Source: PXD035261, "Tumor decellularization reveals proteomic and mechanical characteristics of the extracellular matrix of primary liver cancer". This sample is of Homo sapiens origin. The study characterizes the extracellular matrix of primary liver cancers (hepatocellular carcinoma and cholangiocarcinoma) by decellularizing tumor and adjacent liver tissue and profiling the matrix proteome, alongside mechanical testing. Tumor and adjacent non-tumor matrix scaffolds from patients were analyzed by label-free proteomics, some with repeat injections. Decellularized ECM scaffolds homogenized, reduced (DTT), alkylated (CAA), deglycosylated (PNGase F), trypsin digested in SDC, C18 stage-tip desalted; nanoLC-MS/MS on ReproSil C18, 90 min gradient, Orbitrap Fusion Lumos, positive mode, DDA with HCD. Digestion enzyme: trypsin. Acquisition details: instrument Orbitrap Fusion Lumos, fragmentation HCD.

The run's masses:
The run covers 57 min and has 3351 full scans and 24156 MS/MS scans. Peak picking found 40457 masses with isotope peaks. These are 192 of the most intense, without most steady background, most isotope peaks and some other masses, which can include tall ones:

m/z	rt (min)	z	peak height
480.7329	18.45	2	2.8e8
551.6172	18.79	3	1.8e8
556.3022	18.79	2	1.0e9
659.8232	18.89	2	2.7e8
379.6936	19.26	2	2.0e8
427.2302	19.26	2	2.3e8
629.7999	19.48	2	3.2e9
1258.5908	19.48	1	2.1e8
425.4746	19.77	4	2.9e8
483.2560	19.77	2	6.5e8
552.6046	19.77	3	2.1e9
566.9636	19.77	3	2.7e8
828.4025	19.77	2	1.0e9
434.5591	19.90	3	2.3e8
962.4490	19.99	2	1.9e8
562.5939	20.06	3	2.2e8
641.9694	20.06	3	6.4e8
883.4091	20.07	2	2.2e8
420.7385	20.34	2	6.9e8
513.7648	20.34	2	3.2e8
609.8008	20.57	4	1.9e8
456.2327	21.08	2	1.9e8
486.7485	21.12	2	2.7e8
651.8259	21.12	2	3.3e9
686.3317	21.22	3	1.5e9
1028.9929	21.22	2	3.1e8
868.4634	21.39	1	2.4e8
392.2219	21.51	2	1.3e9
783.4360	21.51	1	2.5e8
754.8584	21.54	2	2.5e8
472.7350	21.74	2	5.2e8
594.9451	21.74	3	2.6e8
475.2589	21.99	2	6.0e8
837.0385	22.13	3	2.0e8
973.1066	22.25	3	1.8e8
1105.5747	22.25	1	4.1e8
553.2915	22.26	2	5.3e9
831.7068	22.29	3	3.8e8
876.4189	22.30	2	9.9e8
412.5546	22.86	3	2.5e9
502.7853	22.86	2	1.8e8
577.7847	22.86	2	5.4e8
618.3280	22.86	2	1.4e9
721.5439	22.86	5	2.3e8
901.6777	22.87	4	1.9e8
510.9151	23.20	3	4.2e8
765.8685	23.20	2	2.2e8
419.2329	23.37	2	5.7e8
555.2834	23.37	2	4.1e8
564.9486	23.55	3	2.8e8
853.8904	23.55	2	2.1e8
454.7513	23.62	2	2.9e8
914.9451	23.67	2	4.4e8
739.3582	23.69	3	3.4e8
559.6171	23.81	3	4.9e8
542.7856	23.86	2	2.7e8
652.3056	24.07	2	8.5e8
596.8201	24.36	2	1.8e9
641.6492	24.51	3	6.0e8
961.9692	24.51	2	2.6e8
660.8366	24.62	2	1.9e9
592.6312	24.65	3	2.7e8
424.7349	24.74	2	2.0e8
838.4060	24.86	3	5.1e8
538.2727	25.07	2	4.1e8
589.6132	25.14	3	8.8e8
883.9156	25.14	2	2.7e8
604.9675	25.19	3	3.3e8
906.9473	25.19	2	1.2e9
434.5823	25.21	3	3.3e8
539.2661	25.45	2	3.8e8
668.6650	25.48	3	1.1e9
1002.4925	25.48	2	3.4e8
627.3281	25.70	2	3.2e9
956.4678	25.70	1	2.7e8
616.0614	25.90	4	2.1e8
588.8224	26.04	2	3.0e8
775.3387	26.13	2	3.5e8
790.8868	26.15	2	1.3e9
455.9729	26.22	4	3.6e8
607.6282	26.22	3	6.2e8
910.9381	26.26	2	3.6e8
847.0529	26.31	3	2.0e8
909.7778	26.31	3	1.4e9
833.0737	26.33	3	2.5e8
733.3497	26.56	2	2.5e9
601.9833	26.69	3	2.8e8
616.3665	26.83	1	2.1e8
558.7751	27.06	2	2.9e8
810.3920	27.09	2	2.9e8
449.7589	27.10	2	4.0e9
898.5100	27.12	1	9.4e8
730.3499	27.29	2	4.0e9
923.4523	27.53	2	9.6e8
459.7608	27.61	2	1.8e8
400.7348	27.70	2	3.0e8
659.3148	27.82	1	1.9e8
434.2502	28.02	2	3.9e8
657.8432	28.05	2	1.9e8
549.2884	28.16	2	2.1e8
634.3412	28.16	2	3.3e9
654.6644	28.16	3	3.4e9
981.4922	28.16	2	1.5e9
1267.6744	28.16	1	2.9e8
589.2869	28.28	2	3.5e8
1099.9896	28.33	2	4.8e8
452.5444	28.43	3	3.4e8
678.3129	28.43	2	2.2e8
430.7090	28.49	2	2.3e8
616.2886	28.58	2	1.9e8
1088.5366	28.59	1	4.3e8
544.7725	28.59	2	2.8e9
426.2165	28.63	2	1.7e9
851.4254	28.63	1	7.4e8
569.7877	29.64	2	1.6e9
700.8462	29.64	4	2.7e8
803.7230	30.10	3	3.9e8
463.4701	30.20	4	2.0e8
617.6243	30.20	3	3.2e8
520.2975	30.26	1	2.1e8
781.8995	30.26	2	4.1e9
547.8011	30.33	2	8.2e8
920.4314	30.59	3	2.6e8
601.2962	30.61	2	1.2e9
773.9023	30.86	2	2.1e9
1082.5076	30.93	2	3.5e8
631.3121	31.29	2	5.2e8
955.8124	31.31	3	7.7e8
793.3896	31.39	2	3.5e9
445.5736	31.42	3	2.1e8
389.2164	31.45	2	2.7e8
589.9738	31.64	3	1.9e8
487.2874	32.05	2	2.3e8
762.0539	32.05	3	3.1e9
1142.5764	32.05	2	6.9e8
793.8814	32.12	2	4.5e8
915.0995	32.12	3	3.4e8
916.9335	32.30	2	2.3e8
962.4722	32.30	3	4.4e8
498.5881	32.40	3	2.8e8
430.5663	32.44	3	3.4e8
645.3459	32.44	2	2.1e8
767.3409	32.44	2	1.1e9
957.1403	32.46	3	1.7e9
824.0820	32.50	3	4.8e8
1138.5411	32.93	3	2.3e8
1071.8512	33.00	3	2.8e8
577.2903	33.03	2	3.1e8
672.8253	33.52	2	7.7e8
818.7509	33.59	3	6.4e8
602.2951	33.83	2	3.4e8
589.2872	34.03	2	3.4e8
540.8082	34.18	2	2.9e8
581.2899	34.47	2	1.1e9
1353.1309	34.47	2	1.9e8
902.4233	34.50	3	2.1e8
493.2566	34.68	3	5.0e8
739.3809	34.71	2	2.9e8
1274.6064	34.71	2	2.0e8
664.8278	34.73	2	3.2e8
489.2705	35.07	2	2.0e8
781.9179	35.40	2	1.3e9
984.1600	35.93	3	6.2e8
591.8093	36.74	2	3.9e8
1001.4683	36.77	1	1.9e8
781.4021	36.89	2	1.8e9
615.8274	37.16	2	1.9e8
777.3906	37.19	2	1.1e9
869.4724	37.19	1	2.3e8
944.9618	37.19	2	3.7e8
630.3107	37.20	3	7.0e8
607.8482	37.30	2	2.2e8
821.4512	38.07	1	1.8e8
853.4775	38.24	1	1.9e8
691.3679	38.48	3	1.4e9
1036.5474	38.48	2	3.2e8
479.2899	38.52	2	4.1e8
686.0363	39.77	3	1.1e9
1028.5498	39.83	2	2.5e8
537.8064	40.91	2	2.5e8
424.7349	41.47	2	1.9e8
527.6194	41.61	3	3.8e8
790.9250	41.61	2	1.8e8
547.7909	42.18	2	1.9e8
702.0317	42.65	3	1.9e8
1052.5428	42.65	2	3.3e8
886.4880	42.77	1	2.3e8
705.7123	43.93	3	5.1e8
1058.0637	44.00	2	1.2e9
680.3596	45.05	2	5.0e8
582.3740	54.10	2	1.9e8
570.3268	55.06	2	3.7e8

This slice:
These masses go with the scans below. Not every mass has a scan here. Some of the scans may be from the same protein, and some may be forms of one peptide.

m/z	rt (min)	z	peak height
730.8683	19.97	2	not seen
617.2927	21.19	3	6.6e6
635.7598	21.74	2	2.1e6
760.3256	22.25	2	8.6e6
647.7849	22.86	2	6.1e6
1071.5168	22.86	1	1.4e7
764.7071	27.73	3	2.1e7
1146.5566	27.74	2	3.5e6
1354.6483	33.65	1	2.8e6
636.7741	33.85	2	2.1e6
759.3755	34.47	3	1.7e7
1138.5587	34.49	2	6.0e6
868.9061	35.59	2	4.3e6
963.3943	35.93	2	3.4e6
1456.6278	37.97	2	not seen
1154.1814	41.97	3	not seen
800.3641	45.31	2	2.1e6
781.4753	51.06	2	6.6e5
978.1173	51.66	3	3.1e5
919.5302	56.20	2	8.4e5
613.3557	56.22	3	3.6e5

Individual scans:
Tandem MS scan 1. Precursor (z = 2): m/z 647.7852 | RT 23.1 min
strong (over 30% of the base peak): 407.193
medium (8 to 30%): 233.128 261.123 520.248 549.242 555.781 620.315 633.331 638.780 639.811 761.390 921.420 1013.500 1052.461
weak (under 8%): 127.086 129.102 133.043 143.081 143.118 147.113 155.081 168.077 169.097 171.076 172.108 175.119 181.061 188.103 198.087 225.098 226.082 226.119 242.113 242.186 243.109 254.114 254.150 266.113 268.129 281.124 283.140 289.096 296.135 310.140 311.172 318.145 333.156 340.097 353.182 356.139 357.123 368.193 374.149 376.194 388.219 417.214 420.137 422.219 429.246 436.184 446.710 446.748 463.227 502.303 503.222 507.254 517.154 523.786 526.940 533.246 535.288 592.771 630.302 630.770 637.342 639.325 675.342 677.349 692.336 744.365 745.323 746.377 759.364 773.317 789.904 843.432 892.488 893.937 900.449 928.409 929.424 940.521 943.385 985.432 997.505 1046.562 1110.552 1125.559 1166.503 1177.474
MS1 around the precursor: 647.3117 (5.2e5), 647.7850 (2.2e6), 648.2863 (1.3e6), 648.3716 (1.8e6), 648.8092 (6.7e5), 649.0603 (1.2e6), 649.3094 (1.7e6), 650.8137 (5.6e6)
Assignment: QNMC[Carbamidomethyl]QIGSSNR
Estimated confidence: secure, 99%
From: Fibrillin-1 (FBN1, P35555)
Marked peaks: 520.248 = y5; 638.780 = p-18^2; 921.420 = y8; 633.331 = y6; 761.390 = y7; 1052.461 = y9; 175.119 = y1; 357.123 = b3-17; 243.109 = b2; 374.149 = b3; 225.098 = b2-18; 744.365 = y7-17; 463.227 = y4; 226.082 = b2-17; 517.154 = b4-17; 376.194 = y3; 1166.503 = y10; 133.043 = imm. C(cam); 356.139 = b3-18; 420.137 = int. MC[Carbamidomethyl]Q; 503.222 = y5-17

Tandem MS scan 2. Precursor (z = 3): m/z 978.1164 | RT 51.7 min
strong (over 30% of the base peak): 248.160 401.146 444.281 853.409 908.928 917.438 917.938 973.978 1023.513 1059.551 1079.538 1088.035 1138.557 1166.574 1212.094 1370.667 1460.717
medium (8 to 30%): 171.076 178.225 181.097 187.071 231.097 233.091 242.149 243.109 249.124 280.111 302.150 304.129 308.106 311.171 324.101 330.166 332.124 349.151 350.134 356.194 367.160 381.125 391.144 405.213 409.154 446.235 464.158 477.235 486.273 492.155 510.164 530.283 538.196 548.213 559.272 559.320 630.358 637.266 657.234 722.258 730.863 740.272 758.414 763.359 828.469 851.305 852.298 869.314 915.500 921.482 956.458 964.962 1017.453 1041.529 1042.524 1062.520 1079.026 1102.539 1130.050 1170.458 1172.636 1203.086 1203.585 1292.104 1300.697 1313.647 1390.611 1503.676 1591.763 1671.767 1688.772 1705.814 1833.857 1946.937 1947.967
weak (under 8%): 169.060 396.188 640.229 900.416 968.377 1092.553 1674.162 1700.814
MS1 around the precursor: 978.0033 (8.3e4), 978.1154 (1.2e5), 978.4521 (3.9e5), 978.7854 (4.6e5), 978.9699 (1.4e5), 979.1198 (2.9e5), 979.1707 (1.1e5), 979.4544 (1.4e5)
Assignment: EGYC[Carbamidomethyl]FTEVLQNMC[Carbamidomethyl]QIGSSNRNPVTK
Estimated confidence: secure, 99%
From: Fibrillin-1 (FBN1, P35555)
Marked peaks: 973.978 = y17^2; 1138.557 = y20^2; 1059.551 = y10; 917.938 = y16^2 iso1; 1023.513 = y18^2; 1212.094 = y21^2; 444.281 = y4; 1088.035 = y19^2; 917.438 = y16^2; 853.409 = y15^2; 1460.717 = y13; 908.928 = y16-17^2; 248.160 = y2; 1172.636 = y11; 492.155 = b4-18; 1292.104 = y22^2; 350.134 = b3; 1591.763 = y14; 1203.585 = y21-17^2; 740.272 = b6-18; 332.124 = b3-18; 1705.814 = y15; 330.166 = int. TEV; 187.071 = b2; 280.111 = int. C[Carbamidomethyl]F-28; 1833.857 = y16; 510.164 = b4; 1300.697 = y12; 1130.050 = y20-17^2; 231.097 = int. TE; 324.101 = int. YC[Carbamidomethyl]; 1042.524 = y10-17; 308.106 = int. C[Carbamidomethyl]F; 391.144 = int. C[Carbamidomethyl]FT-18; 477.235 = int. FTEV; 409.154 = int. C[Carbamidomethyl]FT; 242.149 = int. LQ; 1688.772 = y15-17; 1203.086 = y21-18^2; 915.500 = y8; 869.314 = b7-18; 1946.937 = y17; 249.124 = int. FT; 243.109 = int. QN; 1079.026 = y19-18^2; 356.194 = int. LQN; 538.196 = int. C[Carbamidomethyl]FTE; 530.283 = y10^2; 657.234 = b5; 730.863 = y13^2; 828.469 = y7; 311.171 = int. NPV; 381.125 = int. GYC[Carbamidomethyl]; 169.060 = b2-18; 968.377 = b8-18

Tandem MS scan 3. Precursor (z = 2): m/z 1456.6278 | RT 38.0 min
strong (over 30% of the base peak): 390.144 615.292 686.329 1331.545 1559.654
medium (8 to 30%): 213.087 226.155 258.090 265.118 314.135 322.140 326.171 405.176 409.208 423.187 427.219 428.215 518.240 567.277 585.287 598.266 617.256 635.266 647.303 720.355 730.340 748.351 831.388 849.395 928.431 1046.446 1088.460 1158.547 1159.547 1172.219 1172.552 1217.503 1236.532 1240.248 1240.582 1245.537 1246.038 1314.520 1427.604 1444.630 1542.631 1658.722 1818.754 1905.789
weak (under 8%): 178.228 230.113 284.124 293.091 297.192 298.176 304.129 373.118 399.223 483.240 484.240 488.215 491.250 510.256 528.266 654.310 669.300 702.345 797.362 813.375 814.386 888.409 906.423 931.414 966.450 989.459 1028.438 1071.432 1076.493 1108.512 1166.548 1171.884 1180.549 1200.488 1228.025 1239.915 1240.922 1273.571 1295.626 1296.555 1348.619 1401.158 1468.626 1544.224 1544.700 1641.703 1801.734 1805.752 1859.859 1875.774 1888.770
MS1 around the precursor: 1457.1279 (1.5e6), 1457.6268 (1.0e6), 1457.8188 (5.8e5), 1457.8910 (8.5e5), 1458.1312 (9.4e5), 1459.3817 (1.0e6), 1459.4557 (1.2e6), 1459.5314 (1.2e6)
Assignment: TGYTPDITGTSC[Carbamidomethyl]VDLNEC[Carbamidomethyl]NQAPKPC[Carbamidomethyl]N
Estimated confidence: secure, 99%
From: Fibrillin-1 (FBN1, P35555)
Marked peaks: 390.144 = y3; 615.292 = y5; 686.329 = y6; 1559.654 = y13; 1331.545 = y11; 1246.038 = y22^2 iso1; 423.187 = b4; 1088.460 = y9; 322.140 = b3; 1444.630 = y12; 730.340 = b7-18; 1905.789 = y16; 226.155 = int. PK; 427.219 = int. TPDI; 213.087 = int. PD; 326.171 = int. PDI; 258.090 = int. PC[Carbamidomethyl]; 1217.503 = y10; 1245.537 = y22^2; 405.176 = b4-18; 748.351 = b7; 831.388 = b8-18; 928.431 = y8; 1542.631 = y13-17; 598.266 = y5-17; 1658.722 = y14; 1818.754 = y15; 585.287 = int. PDITGT; 720.355 = a7; 314.135 = int. TPD; 635.266 = b6; 518.240 = y4; 849.395 = b8; 1427.604 = y12-17; 265.118 = int. YT; 1314.520 = y11-17; 617.256 = b6-18; 989.459 = b10-18; 797.362 = y7-17; 293.091 = y2; 1888.770 = y16-17; 888.409 = b9-18; 814.386 = y7; 484.240 = int. PDITG; 297.192 = int. APK; 1468.626 = b14; 373.118 = y3-17; 1801.734 = y15-17; 1071.432 = y9-17; 488.215 = int. C[Carbamidomethyl]VDL; 483.240 = int. PKPC[Carbamidomethyl]; 1076.493 = b11-18; 1641.703 = y14-17; 669.300 = y6-17; 304.129 = b3-18; 906.423 = b9

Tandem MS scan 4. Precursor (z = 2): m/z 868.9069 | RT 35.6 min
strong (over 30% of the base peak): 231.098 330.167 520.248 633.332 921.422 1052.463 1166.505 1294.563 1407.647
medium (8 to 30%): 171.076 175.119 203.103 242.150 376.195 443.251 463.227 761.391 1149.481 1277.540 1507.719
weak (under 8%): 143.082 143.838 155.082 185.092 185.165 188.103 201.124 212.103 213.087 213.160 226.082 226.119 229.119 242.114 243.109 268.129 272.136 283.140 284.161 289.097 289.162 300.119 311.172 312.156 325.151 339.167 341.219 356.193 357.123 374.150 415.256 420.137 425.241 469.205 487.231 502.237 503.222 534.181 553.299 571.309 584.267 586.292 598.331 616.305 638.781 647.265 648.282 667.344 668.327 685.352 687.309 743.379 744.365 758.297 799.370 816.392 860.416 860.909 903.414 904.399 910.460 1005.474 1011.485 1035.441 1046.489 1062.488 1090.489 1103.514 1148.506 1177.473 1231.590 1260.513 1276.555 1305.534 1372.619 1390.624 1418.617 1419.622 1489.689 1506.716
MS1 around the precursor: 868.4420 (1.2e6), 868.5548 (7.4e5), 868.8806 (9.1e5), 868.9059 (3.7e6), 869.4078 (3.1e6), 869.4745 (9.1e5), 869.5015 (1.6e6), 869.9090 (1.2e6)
Compared with scan 1, this peptide measures about 442.24 Da heavier. Shared peaks include scan 1's y3, y4, y5, y6, y7, y8, y9 and y10. Moved by the same mass: that scan's b2 to 685.352 (b6 here), b3 to 816.392 (b7 here).
Assignment: TEVLQNMC[Carbamidomethyl]QIGSSNR
Estimated confidence: secure, 99%
From: Fibrillin-1 (FBN1, P35555)
Marked peaks: 231.098 = b2; 1166.505 = y10; 520.248 = y5; 330.167 = b3; 1294.563 = y11; 921.422 = y8; 1052.463 = y9; 1407.647 = y12; 633.332 = y6; 1277.540 = y11-17; 203.103 = a2; 761.391 = y7; 463.227 = y4; 242.150 = int. LQ; 376.195 = y3; 1149.481 = y10-17; 443.251 = b4; 175.119 = y1; 1507.719 = y13 iso1; 668.327 = b6-17; 1506.716 = y13; 185.165 = int. VL-28; 638.781 = y11-18^2; 356.193 = int. LQN; 904.399 = y8-17; 1276.555 = y11-18; 213.160 = int. VL; 289.162 = y2; 243.109 = int. QN; 312.156 = b3-18; 289.097 = int. C[Carbamidomethyl]Q; 1390.624 = y12-17; 816.392 = b7; 341.219 = int. VLQ; 744.365 = y7-17; 425.241 = b4-18; 534.181 = int. QNMC[Carbamidomethyl]; 374.150 = int. QNM; 685.352 = b6; 503.222 = y5-17; 415.256 = a4; 502.237 = y5-18; 272.136 = y2-17; 571.309 = b5; 1035.441 = y9-17; 616.305 = y6-17; 213.087 = b2-18; 743.379 = y7-18; 799.370 = b7-17; 553.299 = b5-18; 487.231 = int. LQNM; 201.124 = int. EV-28; 1489.689 = y13-17; 903.414 = y8-18; 420.137 = int. MC[Carbamidomethyl]Q; 229.119 = int. EV; 667.344 = b6-18

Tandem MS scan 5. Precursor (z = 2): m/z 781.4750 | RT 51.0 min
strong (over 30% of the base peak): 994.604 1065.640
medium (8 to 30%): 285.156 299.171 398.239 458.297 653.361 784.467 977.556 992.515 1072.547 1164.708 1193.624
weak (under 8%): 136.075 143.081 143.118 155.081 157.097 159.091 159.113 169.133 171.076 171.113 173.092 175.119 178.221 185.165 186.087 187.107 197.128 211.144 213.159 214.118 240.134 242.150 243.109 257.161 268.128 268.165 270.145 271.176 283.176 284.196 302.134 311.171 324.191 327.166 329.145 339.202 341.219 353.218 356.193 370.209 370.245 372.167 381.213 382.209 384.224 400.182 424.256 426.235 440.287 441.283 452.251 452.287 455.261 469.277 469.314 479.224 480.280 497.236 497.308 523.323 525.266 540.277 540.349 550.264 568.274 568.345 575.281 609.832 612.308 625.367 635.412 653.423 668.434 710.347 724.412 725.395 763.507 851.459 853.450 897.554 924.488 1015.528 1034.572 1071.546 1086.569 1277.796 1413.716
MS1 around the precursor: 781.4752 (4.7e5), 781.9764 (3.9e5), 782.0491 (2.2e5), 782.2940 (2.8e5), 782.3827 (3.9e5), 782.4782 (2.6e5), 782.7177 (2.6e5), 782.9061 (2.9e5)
Assignment: VGQLVAPLPLGTGALR
Estimated confidence: secure, 99%
From: von Willebrand factor A domain-containing protein 1 (VWA1, Q6PCB0)
Marked peaks: 994.604 = y10; 1065.640 = y11; 1164.708 = y12; 285.156 = b3; 784.467 = y8; 398.239 = b4; 299.171 = int. GQL; 186.087 = int. GQ; 370.245 = a4; 1277.796 = y13; 426.235 = int. PLGTG; 497.308 = b5; 213.159 = int. LV; 568.345 = b6; 384.224 = y8-17^2; 211.144 = int. PL; 171.113 = int. VA; 469.314 = a5; 157.097 = b2; 175.119 = y1; 257.161 = a3; 242.150 = int. QL; 480.280 = b5-17; 341.219 = int. QLV; 897.554 = y9; 268.128 = b3-17; 381.213 = b4-17; 268.165 = int. VAP; 284.196 = int. LVA; 271.176 = y2-17; 185.165 = int. LV-28; 143.118 = int. VA-28; 540.349 = a6

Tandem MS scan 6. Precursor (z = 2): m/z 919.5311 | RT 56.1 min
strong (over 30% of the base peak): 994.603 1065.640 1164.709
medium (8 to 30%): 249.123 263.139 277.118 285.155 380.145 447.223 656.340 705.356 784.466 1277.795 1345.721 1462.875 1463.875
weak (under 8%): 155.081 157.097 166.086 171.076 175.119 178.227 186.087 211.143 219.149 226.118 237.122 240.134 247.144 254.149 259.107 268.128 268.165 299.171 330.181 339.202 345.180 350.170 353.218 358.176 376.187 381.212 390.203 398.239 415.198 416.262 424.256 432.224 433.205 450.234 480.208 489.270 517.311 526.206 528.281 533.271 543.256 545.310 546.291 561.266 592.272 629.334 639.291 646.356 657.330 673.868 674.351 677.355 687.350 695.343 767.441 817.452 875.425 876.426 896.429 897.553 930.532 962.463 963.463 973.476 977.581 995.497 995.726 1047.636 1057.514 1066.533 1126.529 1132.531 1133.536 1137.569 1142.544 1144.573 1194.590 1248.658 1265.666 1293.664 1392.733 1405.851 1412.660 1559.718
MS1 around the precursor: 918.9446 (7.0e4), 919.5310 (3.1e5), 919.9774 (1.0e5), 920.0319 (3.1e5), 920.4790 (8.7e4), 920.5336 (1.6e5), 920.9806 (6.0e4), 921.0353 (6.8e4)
Against scan 5, this peptide measures about 276.11 Da heavier. Recurring here: scan 5's y1, y8, y9, y10, y11, y12 and y13. Shifted by that mass: scan 5's b2 to 433.205 (b4 here), b3 to 561.266 (b5 here), b4 to 674.351 (b6 here).
Assignment: EFVGQLVAPLPLGTGALR
Estimated confidence: secure, 99%
From: von Willebrand factor A domain-containing protein 1 (VWA1, Q6PCB0)
Marked peaks: 994.603 = y10; 1065.640 = y11; 1164.709 = y12; 1277.795 = y13; 784.466 = y8; 285.155 = int. VGQ; 277.118 = b2; 1463.875 = y15 iso1; 1462.875 = y15; 249.123 = a2; 656.340 = b6-18; 299.171 = int. GQL; 674.351 = b6; 186.087 = int. GQ; 358.176 = b3-18; 432.224 = int. FVGQ; 398.239 = int. VGQL; 543.256 = b5-18; 561.266 = b5; 415.198 = b4-18; 376.187 = b3; 767.441 = y8-17; 175.119 = y1; 157.097 = int. VG; 646.356 = a6; 1405.851 = y14; 219.149 = int. FV-28; 259.107 = b2-18; 247.144 = int. FV; 533.271 = a5; 416.262 = y4; 517.311 = y5; 657.330 = b6-17; 268.165 = int. VAP; 897.553 = y9; 977.581 = y10-17; 211.143 = int. PL; 433.205 = b4; 1047.636 = y11-18

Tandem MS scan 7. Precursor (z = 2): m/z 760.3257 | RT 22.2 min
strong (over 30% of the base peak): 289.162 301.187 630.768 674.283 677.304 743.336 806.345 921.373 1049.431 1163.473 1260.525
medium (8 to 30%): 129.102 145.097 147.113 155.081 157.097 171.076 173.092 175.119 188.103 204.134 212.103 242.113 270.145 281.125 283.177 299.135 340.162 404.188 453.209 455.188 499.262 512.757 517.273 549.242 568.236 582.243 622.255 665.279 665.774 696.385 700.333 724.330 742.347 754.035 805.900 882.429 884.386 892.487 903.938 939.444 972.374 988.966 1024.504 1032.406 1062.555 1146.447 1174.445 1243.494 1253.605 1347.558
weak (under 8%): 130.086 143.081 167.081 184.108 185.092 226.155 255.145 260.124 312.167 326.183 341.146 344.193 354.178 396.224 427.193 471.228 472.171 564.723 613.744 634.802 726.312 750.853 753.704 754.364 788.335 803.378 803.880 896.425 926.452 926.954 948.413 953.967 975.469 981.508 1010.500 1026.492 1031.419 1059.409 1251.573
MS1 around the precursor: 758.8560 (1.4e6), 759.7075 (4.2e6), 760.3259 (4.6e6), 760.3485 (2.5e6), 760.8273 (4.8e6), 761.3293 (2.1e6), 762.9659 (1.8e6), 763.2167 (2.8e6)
Assignment: TASPNQDEC[Carbamidomethyl]LDNR
Estimated confidence: secure, 99%
From: Fibrillin-1 (FBN1, P35555)
Marked peaks: 630.768 = y10^2; 921.373 = y7; 289.162 = y2; 1049.431 = y8; 1260.525 = y10; 1163.473 = y9; 806.345 = y6; 674.283 = y11^2; 677.304 = y5; 173.092 = b2; 212.103 = int. PN; 622.255 = y10-17^2; 1032.406 = y8-17; 145.097 = a2; 404.188 = y3; 499.262 = y4-18; 299.135 = int. SPN; 1347.558 = y11; 175.119 = y1; 281.125 = int. SPN-18; 517.273 = y4; 665.774 = y11-17^2; 455.188 = int. PNQD; 340.162 = int. PNQ; 1146.447 = y9-17; 665.279 = y11-18^2; 157.097 = int. SP-28; 242.113 = b3-18; 453.209 = b5-18; 155.081 = b2-18; 1243.494 = y10-17; 582.243 = y9^2; 260.124 = b3; 788.335 = y6-18; 184.108 = int. PN-28; 1031.419 = y8-18; 185.092 = int. SP; 167.081 = int. SP-18; 427.193 = int. SPNQ

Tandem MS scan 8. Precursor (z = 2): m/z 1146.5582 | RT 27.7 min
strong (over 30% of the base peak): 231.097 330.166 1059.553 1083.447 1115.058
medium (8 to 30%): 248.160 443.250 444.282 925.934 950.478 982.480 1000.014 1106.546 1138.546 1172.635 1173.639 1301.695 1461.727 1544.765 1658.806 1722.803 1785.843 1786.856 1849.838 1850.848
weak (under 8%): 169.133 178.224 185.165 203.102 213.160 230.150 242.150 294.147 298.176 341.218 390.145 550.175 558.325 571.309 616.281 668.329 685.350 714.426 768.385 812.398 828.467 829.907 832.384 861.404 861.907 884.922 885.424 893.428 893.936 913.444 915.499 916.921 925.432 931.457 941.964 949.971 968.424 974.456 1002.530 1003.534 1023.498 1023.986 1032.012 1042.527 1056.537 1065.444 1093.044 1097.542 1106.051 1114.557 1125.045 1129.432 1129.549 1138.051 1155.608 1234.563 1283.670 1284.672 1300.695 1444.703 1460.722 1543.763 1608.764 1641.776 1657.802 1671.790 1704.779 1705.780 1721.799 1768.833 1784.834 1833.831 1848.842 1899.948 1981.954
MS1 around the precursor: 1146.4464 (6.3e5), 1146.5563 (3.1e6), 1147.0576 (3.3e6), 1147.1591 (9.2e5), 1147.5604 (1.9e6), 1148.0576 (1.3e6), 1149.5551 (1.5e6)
Against scan 4, this peptide measures about 555.30 Da heavier. Shared peaks include scan 4's b2, b3, b4, b5 and b6. Moved by the same mass: that scan's y10 to 1721.799 (y15 here).
Assignment: TEVLQNM[Oxidation]C[Carbamidomethyl]QIGSSNRNPVTK
Estimated confidence: secure, 99%
From: Fibrillin-1 (FBN1, P35555)
Marked peaks: 330.166 = b3; 1059.553 = y10; 231.097 = b2; 444.282 = y4; 1138.546 = p-17^2 iso1; 1173.639 = y11 iso1; 248.160 = y2; 1172.635 = y11; 443.250 = b4; 1301.695 = y12 iso1; 925.934 = y16^2 iso1; 1042.527 = y10-17; 1114.557 = p-64^2; 1460.722 = y13; 915.499 = y8; 1138.051 = p-17^2; 203.102 = a2; 1003.534 = y9 iso1; 1657.802 = y15-64; 1002.530 = y9; 1300.695 = y12; 558.325 = y5; 828.467 = y7; 685.350 = b6; 571.309 = b5; 1721.799 = y15; 1543.763 = y14-64; 925.432 = y16^2; 230.150 = y2-18; 832.384 = b7; 668.329 = b6-17; 1705.780 = y15-17 iso1; 714.426 = y6; 550.175 = int. QNM[Oxidation]C[Carbamidomethyl]; 916.921 = y16-17^2; 1784.834 = b16-64; 298.176 = int. PVT; 1704.779 = y15-17; 861.404 = y15^2; 1284.672 = y12-17 iso1; 341.218 = int. VLQ; 1155.608 = y11-17; 390.145 = int. QNM[Oxidation]; 768.385 = b7-64; 1283.670 = y12-17; 1848.842 = b16

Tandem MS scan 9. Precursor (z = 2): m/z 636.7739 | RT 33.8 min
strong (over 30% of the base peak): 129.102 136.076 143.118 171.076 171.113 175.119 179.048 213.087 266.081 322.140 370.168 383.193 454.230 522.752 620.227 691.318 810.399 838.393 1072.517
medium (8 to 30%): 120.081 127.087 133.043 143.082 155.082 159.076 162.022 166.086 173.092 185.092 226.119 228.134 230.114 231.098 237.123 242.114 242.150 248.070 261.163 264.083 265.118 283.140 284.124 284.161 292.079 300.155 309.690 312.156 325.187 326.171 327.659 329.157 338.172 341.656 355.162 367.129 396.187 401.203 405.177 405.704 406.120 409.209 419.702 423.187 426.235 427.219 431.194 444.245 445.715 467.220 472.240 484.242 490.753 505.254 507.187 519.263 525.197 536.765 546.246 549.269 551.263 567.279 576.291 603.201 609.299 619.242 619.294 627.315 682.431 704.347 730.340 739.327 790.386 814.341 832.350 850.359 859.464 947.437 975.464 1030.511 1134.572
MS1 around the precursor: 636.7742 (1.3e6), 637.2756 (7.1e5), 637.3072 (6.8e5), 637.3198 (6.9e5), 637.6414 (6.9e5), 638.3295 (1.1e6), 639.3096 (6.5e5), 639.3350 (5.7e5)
Compared with scan 3, the neutral mass is about 1639.71 Da lighter. Recurring here: scan 3's b3 and b4. Shifted by that mass: scan 3's y15 to 179.048 (y1 here), y16 to 266.081 (y2 here).
Assignment: TGYTPDITGTSC[Carbamidomethyl]
Estimated confidence: secure, 99%
From: Fibrillin-1 (FBN1, P35555)
Marked peaks: 179.048 = y1; 266.081 = y2; 136.076 = imm. Y; 322.140 = b3; 525.197 = y5; 326.171 = int. PDI; 423.187 = b4; 850.359 = y8; 427.219 = int. TPDI; 133.043 = imm. C(cam); 507.187 = y5-18; 730.340 = b7-18; 405.177 = b4-18; 248.070 = y2-18; 159.076 = b2; 832.350 = y8-18; 367.129 = y3; 484.242 = int. PDITG

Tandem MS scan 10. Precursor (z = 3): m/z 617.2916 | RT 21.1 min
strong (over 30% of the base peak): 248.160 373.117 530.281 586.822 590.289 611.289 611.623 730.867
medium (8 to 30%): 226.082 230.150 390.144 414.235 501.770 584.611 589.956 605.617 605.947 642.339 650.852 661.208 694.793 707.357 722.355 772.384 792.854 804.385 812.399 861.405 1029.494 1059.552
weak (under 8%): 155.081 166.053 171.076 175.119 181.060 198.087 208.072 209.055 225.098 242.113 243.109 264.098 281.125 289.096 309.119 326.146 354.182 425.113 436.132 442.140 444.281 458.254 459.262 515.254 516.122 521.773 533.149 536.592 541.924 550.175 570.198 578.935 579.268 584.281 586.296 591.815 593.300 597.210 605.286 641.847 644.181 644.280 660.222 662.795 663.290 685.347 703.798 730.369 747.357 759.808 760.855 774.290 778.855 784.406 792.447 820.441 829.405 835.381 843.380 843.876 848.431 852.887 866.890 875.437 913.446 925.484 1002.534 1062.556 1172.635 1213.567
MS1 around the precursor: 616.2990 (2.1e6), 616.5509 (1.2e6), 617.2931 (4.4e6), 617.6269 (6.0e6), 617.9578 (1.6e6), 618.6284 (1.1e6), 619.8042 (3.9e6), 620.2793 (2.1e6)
Compared with scan 8, this peptide measures about 442.25 Da lighter. The peaks in common include that scan's y2, y4, y9, y10, y11 and y15^2. Moved by the same mass: scan 8's b6 to 243.109 (b2 here), b7 to 390.144 (b3 here).
Assignment: QNM[Oxidation]C[Carbamidomethyl]QIGSSNRNPVTK
Estimated confidence: secure, 99%
From: Fibrillin-1 (FBN1, P35555)
Marked peaks: 611.623 = p-17^3; 530.281 = y10^2; 611.289 = p-18^3; 586.822 = y11^2; 730.867 = y13^2; 248.160 = y2; 373.117 = b3-17; 650.852 = y12^2; 694.793 = b12-18^2; 642.339 = y12-17^2; 804.385 = y14^2; 1059.552 = y10; 792.854 = b14-18^2; 390.144 = b3; 722.355 = y13-17^2; 230.150 = y2-18; 226.082 = b2-17; 772.384 = y14-64^2; 661.208 = b5-17; 501.770 = y9^2; 861.405 = y15^2; 243.109 = b2; 444.281 = y4; 550.175 = b4; 536.592 = y14^3; 289.096 = int. C[Carbamidomethyl]Q; 703.798 = b12^2; 225.098 = b2-18; 774.290 = b6-17; 533.149 = b4-17; 458.254 = y8^2; 660.222 = b5-18; 641.847 = y12-18^2; 843.876 = b15-17^2; 1172.635 = y11; 852.887 = y15-17^2; 326.146 = b3-64; 829.405 = y15-64^2; 1002.534 = y9; 436.132 = int. M[Oxidation]C[Carbamidomethyl]Q; 843.380 = b15-18^2; 521.773 = y10-17^2

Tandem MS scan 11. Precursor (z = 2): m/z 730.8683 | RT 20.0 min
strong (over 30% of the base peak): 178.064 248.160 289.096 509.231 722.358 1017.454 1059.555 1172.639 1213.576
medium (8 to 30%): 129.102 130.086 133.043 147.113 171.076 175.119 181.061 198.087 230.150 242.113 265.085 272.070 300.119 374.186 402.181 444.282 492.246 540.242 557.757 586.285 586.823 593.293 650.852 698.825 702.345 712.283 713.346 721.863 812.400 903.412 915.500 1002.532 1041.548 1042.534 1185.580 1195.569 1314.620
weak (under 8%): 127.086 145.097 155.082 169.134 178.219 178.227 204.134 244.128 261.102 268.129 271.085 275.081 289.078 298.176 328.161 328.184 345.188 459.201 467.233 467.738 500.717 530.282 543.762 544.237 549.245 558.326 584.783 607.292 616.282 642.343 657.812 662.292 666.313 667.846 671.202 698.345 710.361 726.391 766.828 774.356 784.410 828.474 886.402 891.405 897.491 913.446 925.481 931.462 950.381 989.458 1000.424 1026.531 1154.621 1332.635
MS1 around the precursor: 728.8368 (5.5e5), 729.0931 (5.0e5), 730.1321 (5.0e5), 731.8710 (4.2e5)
Against scan 2, this peptide measures about 1471.61 Da lighter. Shared peaks include that scan's y2, y4, y7, y8, y10, y10^2 and y11.
Assignment: C[Carbamidomethyl]QIGSSNRNPVTK
Estimated confidence: secure, 99%
From: Fibrillin-1 (FBN1, P35555)
Marked peaks: 1059.555 = y10; 289.096 = b2; 1172.639 = y11; 1213.576 = b11; 1017.454 = b9; 248.160 = y2; 722.358 = p-17^2; 509.231 = b9^2; 402.181 = b3; 1185.580 = a11; 721.863 = p-18^2; 557.757 = b10^2; 444.282 = y4; 1002.532 = y9; 129.102 = y1-18; 147.113 = y1; 586.823 = y11^2; 133.043 = a1; 915.500 = y8; 272.070 = b2-17; 1042.534 = y10-17; 1314.620 = b12; 230.150 = y2-18; 650.852 = y12^2; 903.412 = b8; 1195.569 = b11-18; 1041.548 = y10-18; 130.086 = y1-17; 374.186 = a3; 897.491 = y8-18; 500.717 = b9-17^2; 657.812 = b12^2; 549.245 = b10-17^2; 1000.424 = b9-17; 271.085 = b2-18; 459.201 = b4; 1154.621 = y11-18; 298.176 = int. PVT; 607.292 = b11^2; 530.282 = y10^2; 642.343 = y12-17^2; 261.102 = a2; 989.458 = a9; 558.326 = y5; 828.474 = y7

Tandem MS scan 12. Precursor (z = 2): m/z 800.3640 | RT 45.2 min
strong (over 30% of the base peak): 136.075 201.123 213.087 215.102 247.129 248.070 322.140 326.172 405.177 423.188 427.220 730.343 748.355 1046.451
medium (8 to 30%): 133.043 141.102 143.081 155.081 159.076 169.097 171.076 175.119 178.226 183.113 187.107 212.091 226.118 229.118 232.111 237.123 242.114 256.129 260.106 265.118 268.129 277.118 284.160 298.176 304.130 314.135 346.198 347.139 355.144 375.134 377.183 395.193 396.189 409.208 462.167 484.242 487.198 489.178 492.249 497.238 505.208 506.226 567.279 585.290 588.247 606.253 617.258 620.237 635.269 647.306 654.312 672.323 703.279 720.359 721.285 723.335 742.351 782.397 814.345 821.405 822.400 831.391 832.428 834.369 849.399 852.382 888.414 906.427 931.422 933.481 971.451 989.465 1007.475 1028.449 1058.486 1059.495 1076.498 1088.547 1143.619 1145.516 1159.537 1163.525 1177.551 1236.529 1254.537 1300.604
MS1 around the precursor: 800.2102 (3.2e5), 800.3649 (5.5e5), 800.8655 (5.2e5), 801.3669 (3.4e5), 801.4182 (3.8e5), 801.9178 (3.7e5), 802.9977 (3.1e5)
Against scan 9, this peptide measures about 327.18 Da heavier. Shared peaks include scan 9's b2, b3 and b4. Shifted by that mass: scan 9's y1 to 506.226 (y4 here), y5 to 852.382 (y8 here), y8 to 1177.551 (y11 here).
Assignment: TGYTPDITGTSC[Carbamidomethyl]VDL
Estimated confidence: secure, 99%
From: Fibrillin-1 (FBN1, P35555)
Marked peaks: 247.129 = y2; 136.075 = imm. Y; 423.188 = b4; 322.140 = b3; 730.343 = b7-18; 405.177 = b4-18; 326.172 = int. PDI; 748.355 = b7; 427.220 = int. TPDI; 229.118 = y2-18; 852.382 = y8; 831.391 = b8-18; 375.134 = int. C[Carbamidomethyl]VD; 133.043 = imm. C(cam); 849.399 = b8; 462.167 = int. SC[Carbamidomethyl]VD; 585.290 = int. PDITGT; 720.359 = a7; 159.076 = b2; 1177.551 = y11; 635.269 = b6; 1236.529 = b12-18; 347.139 = int. SC[Carbamidomethyl]V; 1007.475 = b10; 484.242 = int. PDITG; 989.465 = b10-18; 1076.498 = b11-18; 906.427 = b9; 314.135 = int. TPD; 617.258 = b6-18; 506.226 = y4; 888.414 = b9-18; 304.130 = b3-18; 1254.537 = b12; 834.369 = y8-18; 1159.537 = y11-18; 346.198 = y3; 395.193 = a4; 821.405 = a8

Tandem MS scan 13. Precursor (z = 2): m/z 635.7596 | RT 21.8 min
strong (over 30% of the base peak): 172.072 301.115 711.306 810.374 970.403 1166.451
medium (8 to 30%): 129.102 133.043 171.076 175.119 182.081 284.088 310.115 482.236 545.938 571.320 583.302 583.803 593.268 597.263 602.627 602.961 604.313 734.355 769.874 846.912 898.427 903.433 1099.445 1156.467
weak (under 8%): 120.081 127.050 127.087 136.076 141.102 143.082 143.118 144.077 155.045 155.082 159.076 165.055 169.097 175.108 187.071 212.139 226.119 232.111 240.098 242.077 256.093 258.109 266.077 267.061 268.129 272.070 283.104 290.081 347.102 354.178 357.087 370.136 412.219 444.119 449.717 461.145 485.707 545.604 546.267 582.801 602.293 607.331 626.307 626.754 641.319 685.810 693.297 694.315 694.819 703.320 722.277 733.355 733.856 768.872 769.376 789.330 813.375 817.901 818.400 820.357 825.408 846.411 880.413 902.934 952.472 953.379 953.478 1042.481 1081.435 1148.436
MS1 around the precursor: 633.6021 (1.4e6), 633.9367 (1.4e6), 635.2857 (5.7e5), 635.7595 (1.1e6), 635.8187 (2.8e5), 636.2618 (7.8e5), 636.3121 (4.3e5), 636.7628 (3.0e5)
Assignment: NGEC[Carbamidomethyl]VNDRGSY
Estimated confidence: secure, 99%
From: Fibrillin-1 (FBN1, P35555)
Marked peaks: 711.306 = y6; 970.403 = y8; 810.374 = y7; 301.115 = b3; 172.072 = b2; 597.263 = y5; 284.088 = b3-17; 482.236 = y4; 1099.445 = y9; 182.081 = y1; 133.043 = imm. C(cam); 1156.467 = y10; 953.379 = y8-17; 136.076 = imm. Y; 444.119 = b4-17; 144.077 = a2; 283.104 = b3-18; 187.071 = int. GE; 485.707 = y8^2; 461.145 = b4; 347.102 = int. GEC[Carbamidomethyl]; 155.045 = b2-17; 626.754 = p-18^2; 272.070 = int. EC[Carbamidomethyl]-18; 290.081 = int. EC[Carbamidomethyl]; 1081.435 = y9-18; 693.297 = y6-18; 159.076 = int. GE-28

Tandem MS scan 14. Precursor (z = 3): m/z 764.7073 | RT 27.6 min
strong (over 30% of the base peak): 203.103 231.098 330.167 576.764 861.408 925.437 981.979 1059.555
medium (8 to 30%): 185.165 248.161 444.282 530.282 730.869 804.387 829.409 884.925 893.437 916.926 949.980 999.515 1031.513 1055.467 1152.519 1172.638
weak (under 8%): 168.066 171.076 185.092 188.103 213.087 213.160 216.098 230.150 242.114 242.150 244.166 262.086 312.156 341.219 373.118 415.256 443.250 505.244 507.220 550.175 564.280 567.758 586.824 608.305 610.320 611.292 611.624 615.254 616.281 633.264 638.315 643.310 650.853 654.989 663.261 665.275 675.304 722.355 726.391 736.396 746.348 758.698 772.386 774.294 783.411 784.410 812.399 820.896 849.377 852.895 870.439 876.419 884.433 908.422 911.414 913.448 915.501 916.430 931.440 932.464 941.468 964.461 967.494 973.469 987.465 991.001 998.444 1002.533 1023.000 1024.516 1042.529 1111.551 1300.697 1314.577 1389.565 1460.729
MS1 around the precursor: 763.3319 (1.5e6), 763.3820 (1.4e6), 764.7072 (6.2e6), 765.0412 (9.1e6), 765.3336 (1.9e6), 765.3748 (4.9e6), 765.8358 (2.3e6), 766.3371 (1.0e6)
The same neutral mass as scan 8, at another charge and at about the same time. Recurring here: that scan's y8, y9, y10, y11, y12, y13, y15^2 and y16^2.
Assignment: TEVLQNM[Oxidation]C[Carbamidomethyl]QIGSSNRNPVTK
Estimated confidence: secure, 99%
From: Fibrillin-1 (FBN1, P35555)
Marked peaks: 231.098 = b2; 330.167 = b3; 861.408 = y15^2; 203.103 = a2; 981.979 = y17^2; 925.437 = y16^2; 1059.555 = y10; 916.926 = y16-17^2; 829.409 = y15-64^2; 949.980 = y17-64^2; 1031.513 = y18^2; 893.437 = y16-64^2; 248.161 = y2; 804.387 = y14^2; 730.869 = y13^2; 999.515 = y18-64^2; 1172.638 = y11; 444.282 = y4; 530.282 = y10^2; 185.165 = int. VL-28; 916.430 = y16-18^2; 242.150 = int. LQ; 1460.729 = y13; 772.386 = y14-64^2; 443.250 = b4; 1002.533 = y9; 1300.697 = y12; 852.895 = y15-17^2; 586.824 = y11^2; 1042.529 = y10-17; 654.989 = y17^3; 213.160 = int. VL; 915.501 = y8; 973.469 = y17-17^2; 312.156 = b3-18; 230.150 = y2-18; 650.853 = y12^2; 550.175 = int. QNM[Oxidation]C[Carbamidomethyl]; 415.256 = a4; 262.086 = int. NM[Oxidation]; 341.219 = int. VLQ; 213.087 = b2-18; 722.355 = y13-17^2; 758.698 = p-18^3

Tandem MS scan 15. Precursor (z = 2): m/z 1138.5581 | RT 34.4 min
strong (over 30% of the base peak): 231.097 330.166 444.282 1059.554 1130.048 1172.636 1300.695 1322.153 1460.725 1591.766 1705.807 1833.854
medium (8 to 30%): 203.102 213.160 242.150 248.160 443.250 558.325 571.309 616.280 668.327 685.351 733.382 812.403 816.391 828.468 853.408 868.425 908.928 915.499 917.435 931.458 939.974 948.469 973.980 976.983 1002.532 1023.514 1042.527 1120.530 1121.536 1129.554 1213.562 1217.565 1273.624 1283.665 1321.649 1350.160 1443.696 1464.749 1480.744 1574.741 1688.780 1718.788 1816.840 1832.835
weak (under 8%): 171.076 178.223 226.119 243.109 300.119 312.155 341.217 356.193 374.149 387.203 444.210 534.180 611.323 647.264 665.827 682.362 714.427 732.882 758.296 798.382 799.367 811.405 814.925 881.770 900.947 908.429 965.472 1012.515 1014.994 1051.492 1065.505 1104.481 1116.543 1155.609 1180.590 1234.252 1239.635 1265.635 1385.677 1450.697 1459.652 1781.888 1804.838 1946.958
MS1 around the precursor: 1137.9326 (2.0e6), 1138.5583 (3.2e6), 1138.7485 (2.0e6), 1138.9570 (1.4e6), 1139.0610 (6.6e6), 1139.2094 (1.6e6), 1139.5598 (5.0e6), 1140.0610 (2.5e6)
Compared with scan 14, the neutral mass is about 16.00 Da lighter. The peaks in common include scan 14's y2, y4, y8, y9, y10, y11, y12 and y13. Shifted by that mass, divided by the ion's charge: scan 14's y15^2 to 853.408, y16^2 to 917.435, y17^2 to 973.980, y18^2 to 1023.514.
Assignment: TEVLQNMC[Carbamidomethyl]QIGSSNRNPVTK
Estimated confidence: secure, 99%
From: Fibrillin-1 (FBN1, P35555)
Marked peaks: 1059.554 = y10; 330.166 = b3; 231.097 = b2; 1460.725 = y13; 1705.807 = y15; 1833.854 = y16; 444.282 = y4; 1591.766 = y14; 1172.636 = y11; 1130.048 = p-17^2; 1300.695 = y12; 248.160 = y2; 1832.835 = b16; 1002.532 = y9; 443.250 = b4; 1042.527 = y10-17; 917.435 = y16^2; 1816.840 = y16-17; 1023.514 = y18^2; 973.980 = y17^2; 816.391 = b7; 1688.780 = y15-17; 685.351 = b6; 915.499 = y8; 203.102 = a2; 828.468 = y7; 853.408 = y15^2; 571.309 = b5; 668.327 = b6-17; 1443.696 = y13-17; 242.150 = int. LQ; 558.325 = y5; 1217.565 = b10; 1129.554 = p-18^2; 1718.788 = b15; 908.928 = y16-17^2; 213.160 = int. VL; 1283.665 = y12-17; 1574.741 = y14-17; 243.109 = int. QN; 1104.481 = b9; 1804.838 = a16; 1946.958 = y17; 356.193 = int. LQN; 374.149 = int. QNM; 341.217 = int. VLQ; 908.429 = y16-18^2; 534.180 = int. QNMC[Carbamidomethyl]; 1155.609 = y11-17; 714.427 = y6; 799.367 = b7-17; 1065.505 = b19^2; 312.155 = b3-18; 798.382 = b7-18; 965.472 = y17-17^2

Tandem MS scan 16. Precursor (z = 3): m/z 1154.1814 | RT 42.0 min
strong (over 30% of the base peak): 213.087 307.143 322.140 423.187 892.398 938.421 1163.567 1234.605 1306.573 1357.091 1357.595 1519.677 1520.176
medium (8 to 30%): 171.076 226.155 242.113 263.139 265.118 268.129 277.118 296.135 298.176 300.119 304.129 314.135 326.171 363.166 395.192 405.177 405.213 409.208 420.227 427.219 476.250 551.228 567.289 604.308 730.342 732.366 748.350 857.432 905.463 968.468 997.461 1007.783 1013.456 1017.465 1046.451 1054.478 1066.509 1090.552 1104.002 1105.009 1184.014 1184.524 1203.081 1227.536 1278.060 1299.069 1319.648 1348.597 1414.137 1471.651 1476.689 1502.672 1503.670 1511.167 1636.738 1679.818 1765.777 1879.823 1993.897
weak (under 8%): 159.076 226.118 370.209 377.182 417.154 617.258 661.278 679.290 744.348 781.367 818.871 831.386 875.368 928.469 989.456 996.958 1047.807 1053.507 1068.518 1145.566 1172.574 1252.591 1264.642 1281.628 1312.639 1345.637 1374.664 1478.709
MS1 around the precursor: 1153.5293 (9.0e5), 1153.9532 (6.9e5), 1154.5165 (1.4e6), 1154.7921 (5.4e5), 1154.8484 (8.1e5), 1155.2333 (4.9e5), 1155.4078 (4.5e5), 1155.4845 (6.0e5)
Against scan 3, the neutral mass is about 548.28 Da heavier. The peaks in common include scan 3's b3, b4 and b7. Moved by the same mass: that scan's y3 to 938.421 (y7 here), y4 to 1066.509 (y8 here), y5 to 1163.567 (y9 here), y6 to 1234.605 (y10 here), y9 to 1636.738 (y13 here).
Assignment: TGYTPDITGTSC[Carbamidomethyl]VDLNEC[Carbamidomethyl]NQAPKPC[Carbamidomethyl]NFIC[Carbamidomethyl]K
Estimated confidence: secure, 99%
From: Fibrillin-1 (FBN1, P35555)
Marked peaks: 938.421 = y7; 1163.567 = y9; 1520.176 = y26^2 iso1; 1357.595 = y23^2 iso1; 322.140 = b3; 213.087 = int. PD; 307.143 = y2; 1234.605 = y10; 1306.573 = y22^2; 1357.091 = y23^2; 1519.677 = y26^2; 423.187 = b4; 405.177 = b4-18; 265.118 = int. YT; 427.219 = int. TPDI; 326.171 = int. PDI; 1184.524 = y19^2 iso1; 314.135 = int. TPD; 1227.536 = y20^2; 1636.738 = y13; 997.461 = y16^2 iso1; 730.342 = b7-18; 420.227 = y3; 226.155 = int. PK; 1511.167 = y26-17^2; 1879.823 = y15; 1184.014 = y19^2; 1278.060 = y21^2; 304.129 = b3-18; 1054.478 = y17^2; 1104.002 = y18^2; 748.350 = b7; 395.192 = a4; 1765.777 = y14; 1066.509 = y8; 744.348 = int. PKPC[Carbamidomethyl]NF; 1345.637 = y11-17; 831.386 = b8-18; 989.456 = b10-18; 818.871 = y13^2; 996.958 = y16^2; 159.076 = b2; 617.258 = b6-18

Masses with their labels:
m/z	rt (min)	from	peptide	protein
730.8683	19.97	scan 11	C[Carbamidomethyl]QIGSSNRNPVTK	FBN1
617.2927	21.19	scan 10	QNM[Oxidation]C[Carbamidomethyl]QIGSSNRNPVTK	FBN1
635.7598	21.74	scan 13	NGEC[Carbamidomethyl]VNDRGSY	FBN1
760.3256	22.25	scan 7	TASPNQDEC[Carbamidomethyl]LDNR	FBN1
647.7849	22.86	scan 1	QNMC[Carbamidomethyl]QIGSSNR	FBN1
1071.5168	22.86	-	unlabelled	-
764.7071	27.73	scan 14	TEVLQNM[Oxidation]C[Carbamidomethyl]QIGSSNRNPVTK	FBN1
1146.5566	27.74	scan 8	TEVLQNM[Oxidation]C[Carbamidomethyl]QIGSSNRNPVTK	FBN1
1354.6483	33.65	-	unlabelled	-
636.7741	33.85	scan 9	TGYTPDITGTSC[Carbamidomethyl]	FBN1
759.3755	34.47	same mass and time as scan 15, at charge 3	TEVLQNMC[Carbamidomethyl]QIGSSNRNPVTK	FBN1
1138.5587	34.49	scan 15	TEVLQNMC[Carbamidomethyl]QIGSSNRNPVTK	FBN1
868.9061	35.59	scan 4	TEVLQNMC[Carbamidomethyl]QIGSSNR	FBN1
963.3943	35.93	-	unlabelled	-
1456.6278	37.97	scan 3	TGYTPDITGTSC[Carbamidomethyl]VDLNEC[Carbamidomethyl]NQAPKPC[Carbamidomethyl]N	FBN1
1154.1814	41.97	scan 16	TGYTPDITGTSC[Carbamidomethyl]VDLNEC[Carbamidomethyl]NQAPKPC[Carbamidomethyl]NFIC[Carbamidomethyl]K	FBN1
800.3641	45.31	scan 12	TGYTPDITGTSC[Carbamidomethyl]VDL	FBN1
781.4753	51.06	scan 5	VGQLVAPLPLGTGALR	VWA1
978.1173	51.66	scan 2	EGYC[Carbamidomethyl]FTEVLQNMC[Carbamidomethyl]QIGSSNRNPVTK	FBN1
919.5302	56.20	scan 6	EFVGQLVAPLPLGTGALR	VWA1
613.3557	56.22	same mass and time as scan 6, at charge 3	EFVGQLVAPLPLGTGALR	VWA1

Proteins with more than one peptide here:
- Scans 1, 2, 3, 4, 7, 8, 9, 10, 11, 12, 13, 14, 15 and 16: 12 peptides of Fibrillin-1 (FBN1, P35555). These scans cover residues 2323-2360, 2415-2425 and 2431-2460 of its 2871 residues.
- Scans 5 and 6: 2 peptides of von Willebrand factor A domain-containing protein 1 (VWA1, Q6PCB0). These scans cover residues 55-72 of its 445 residues.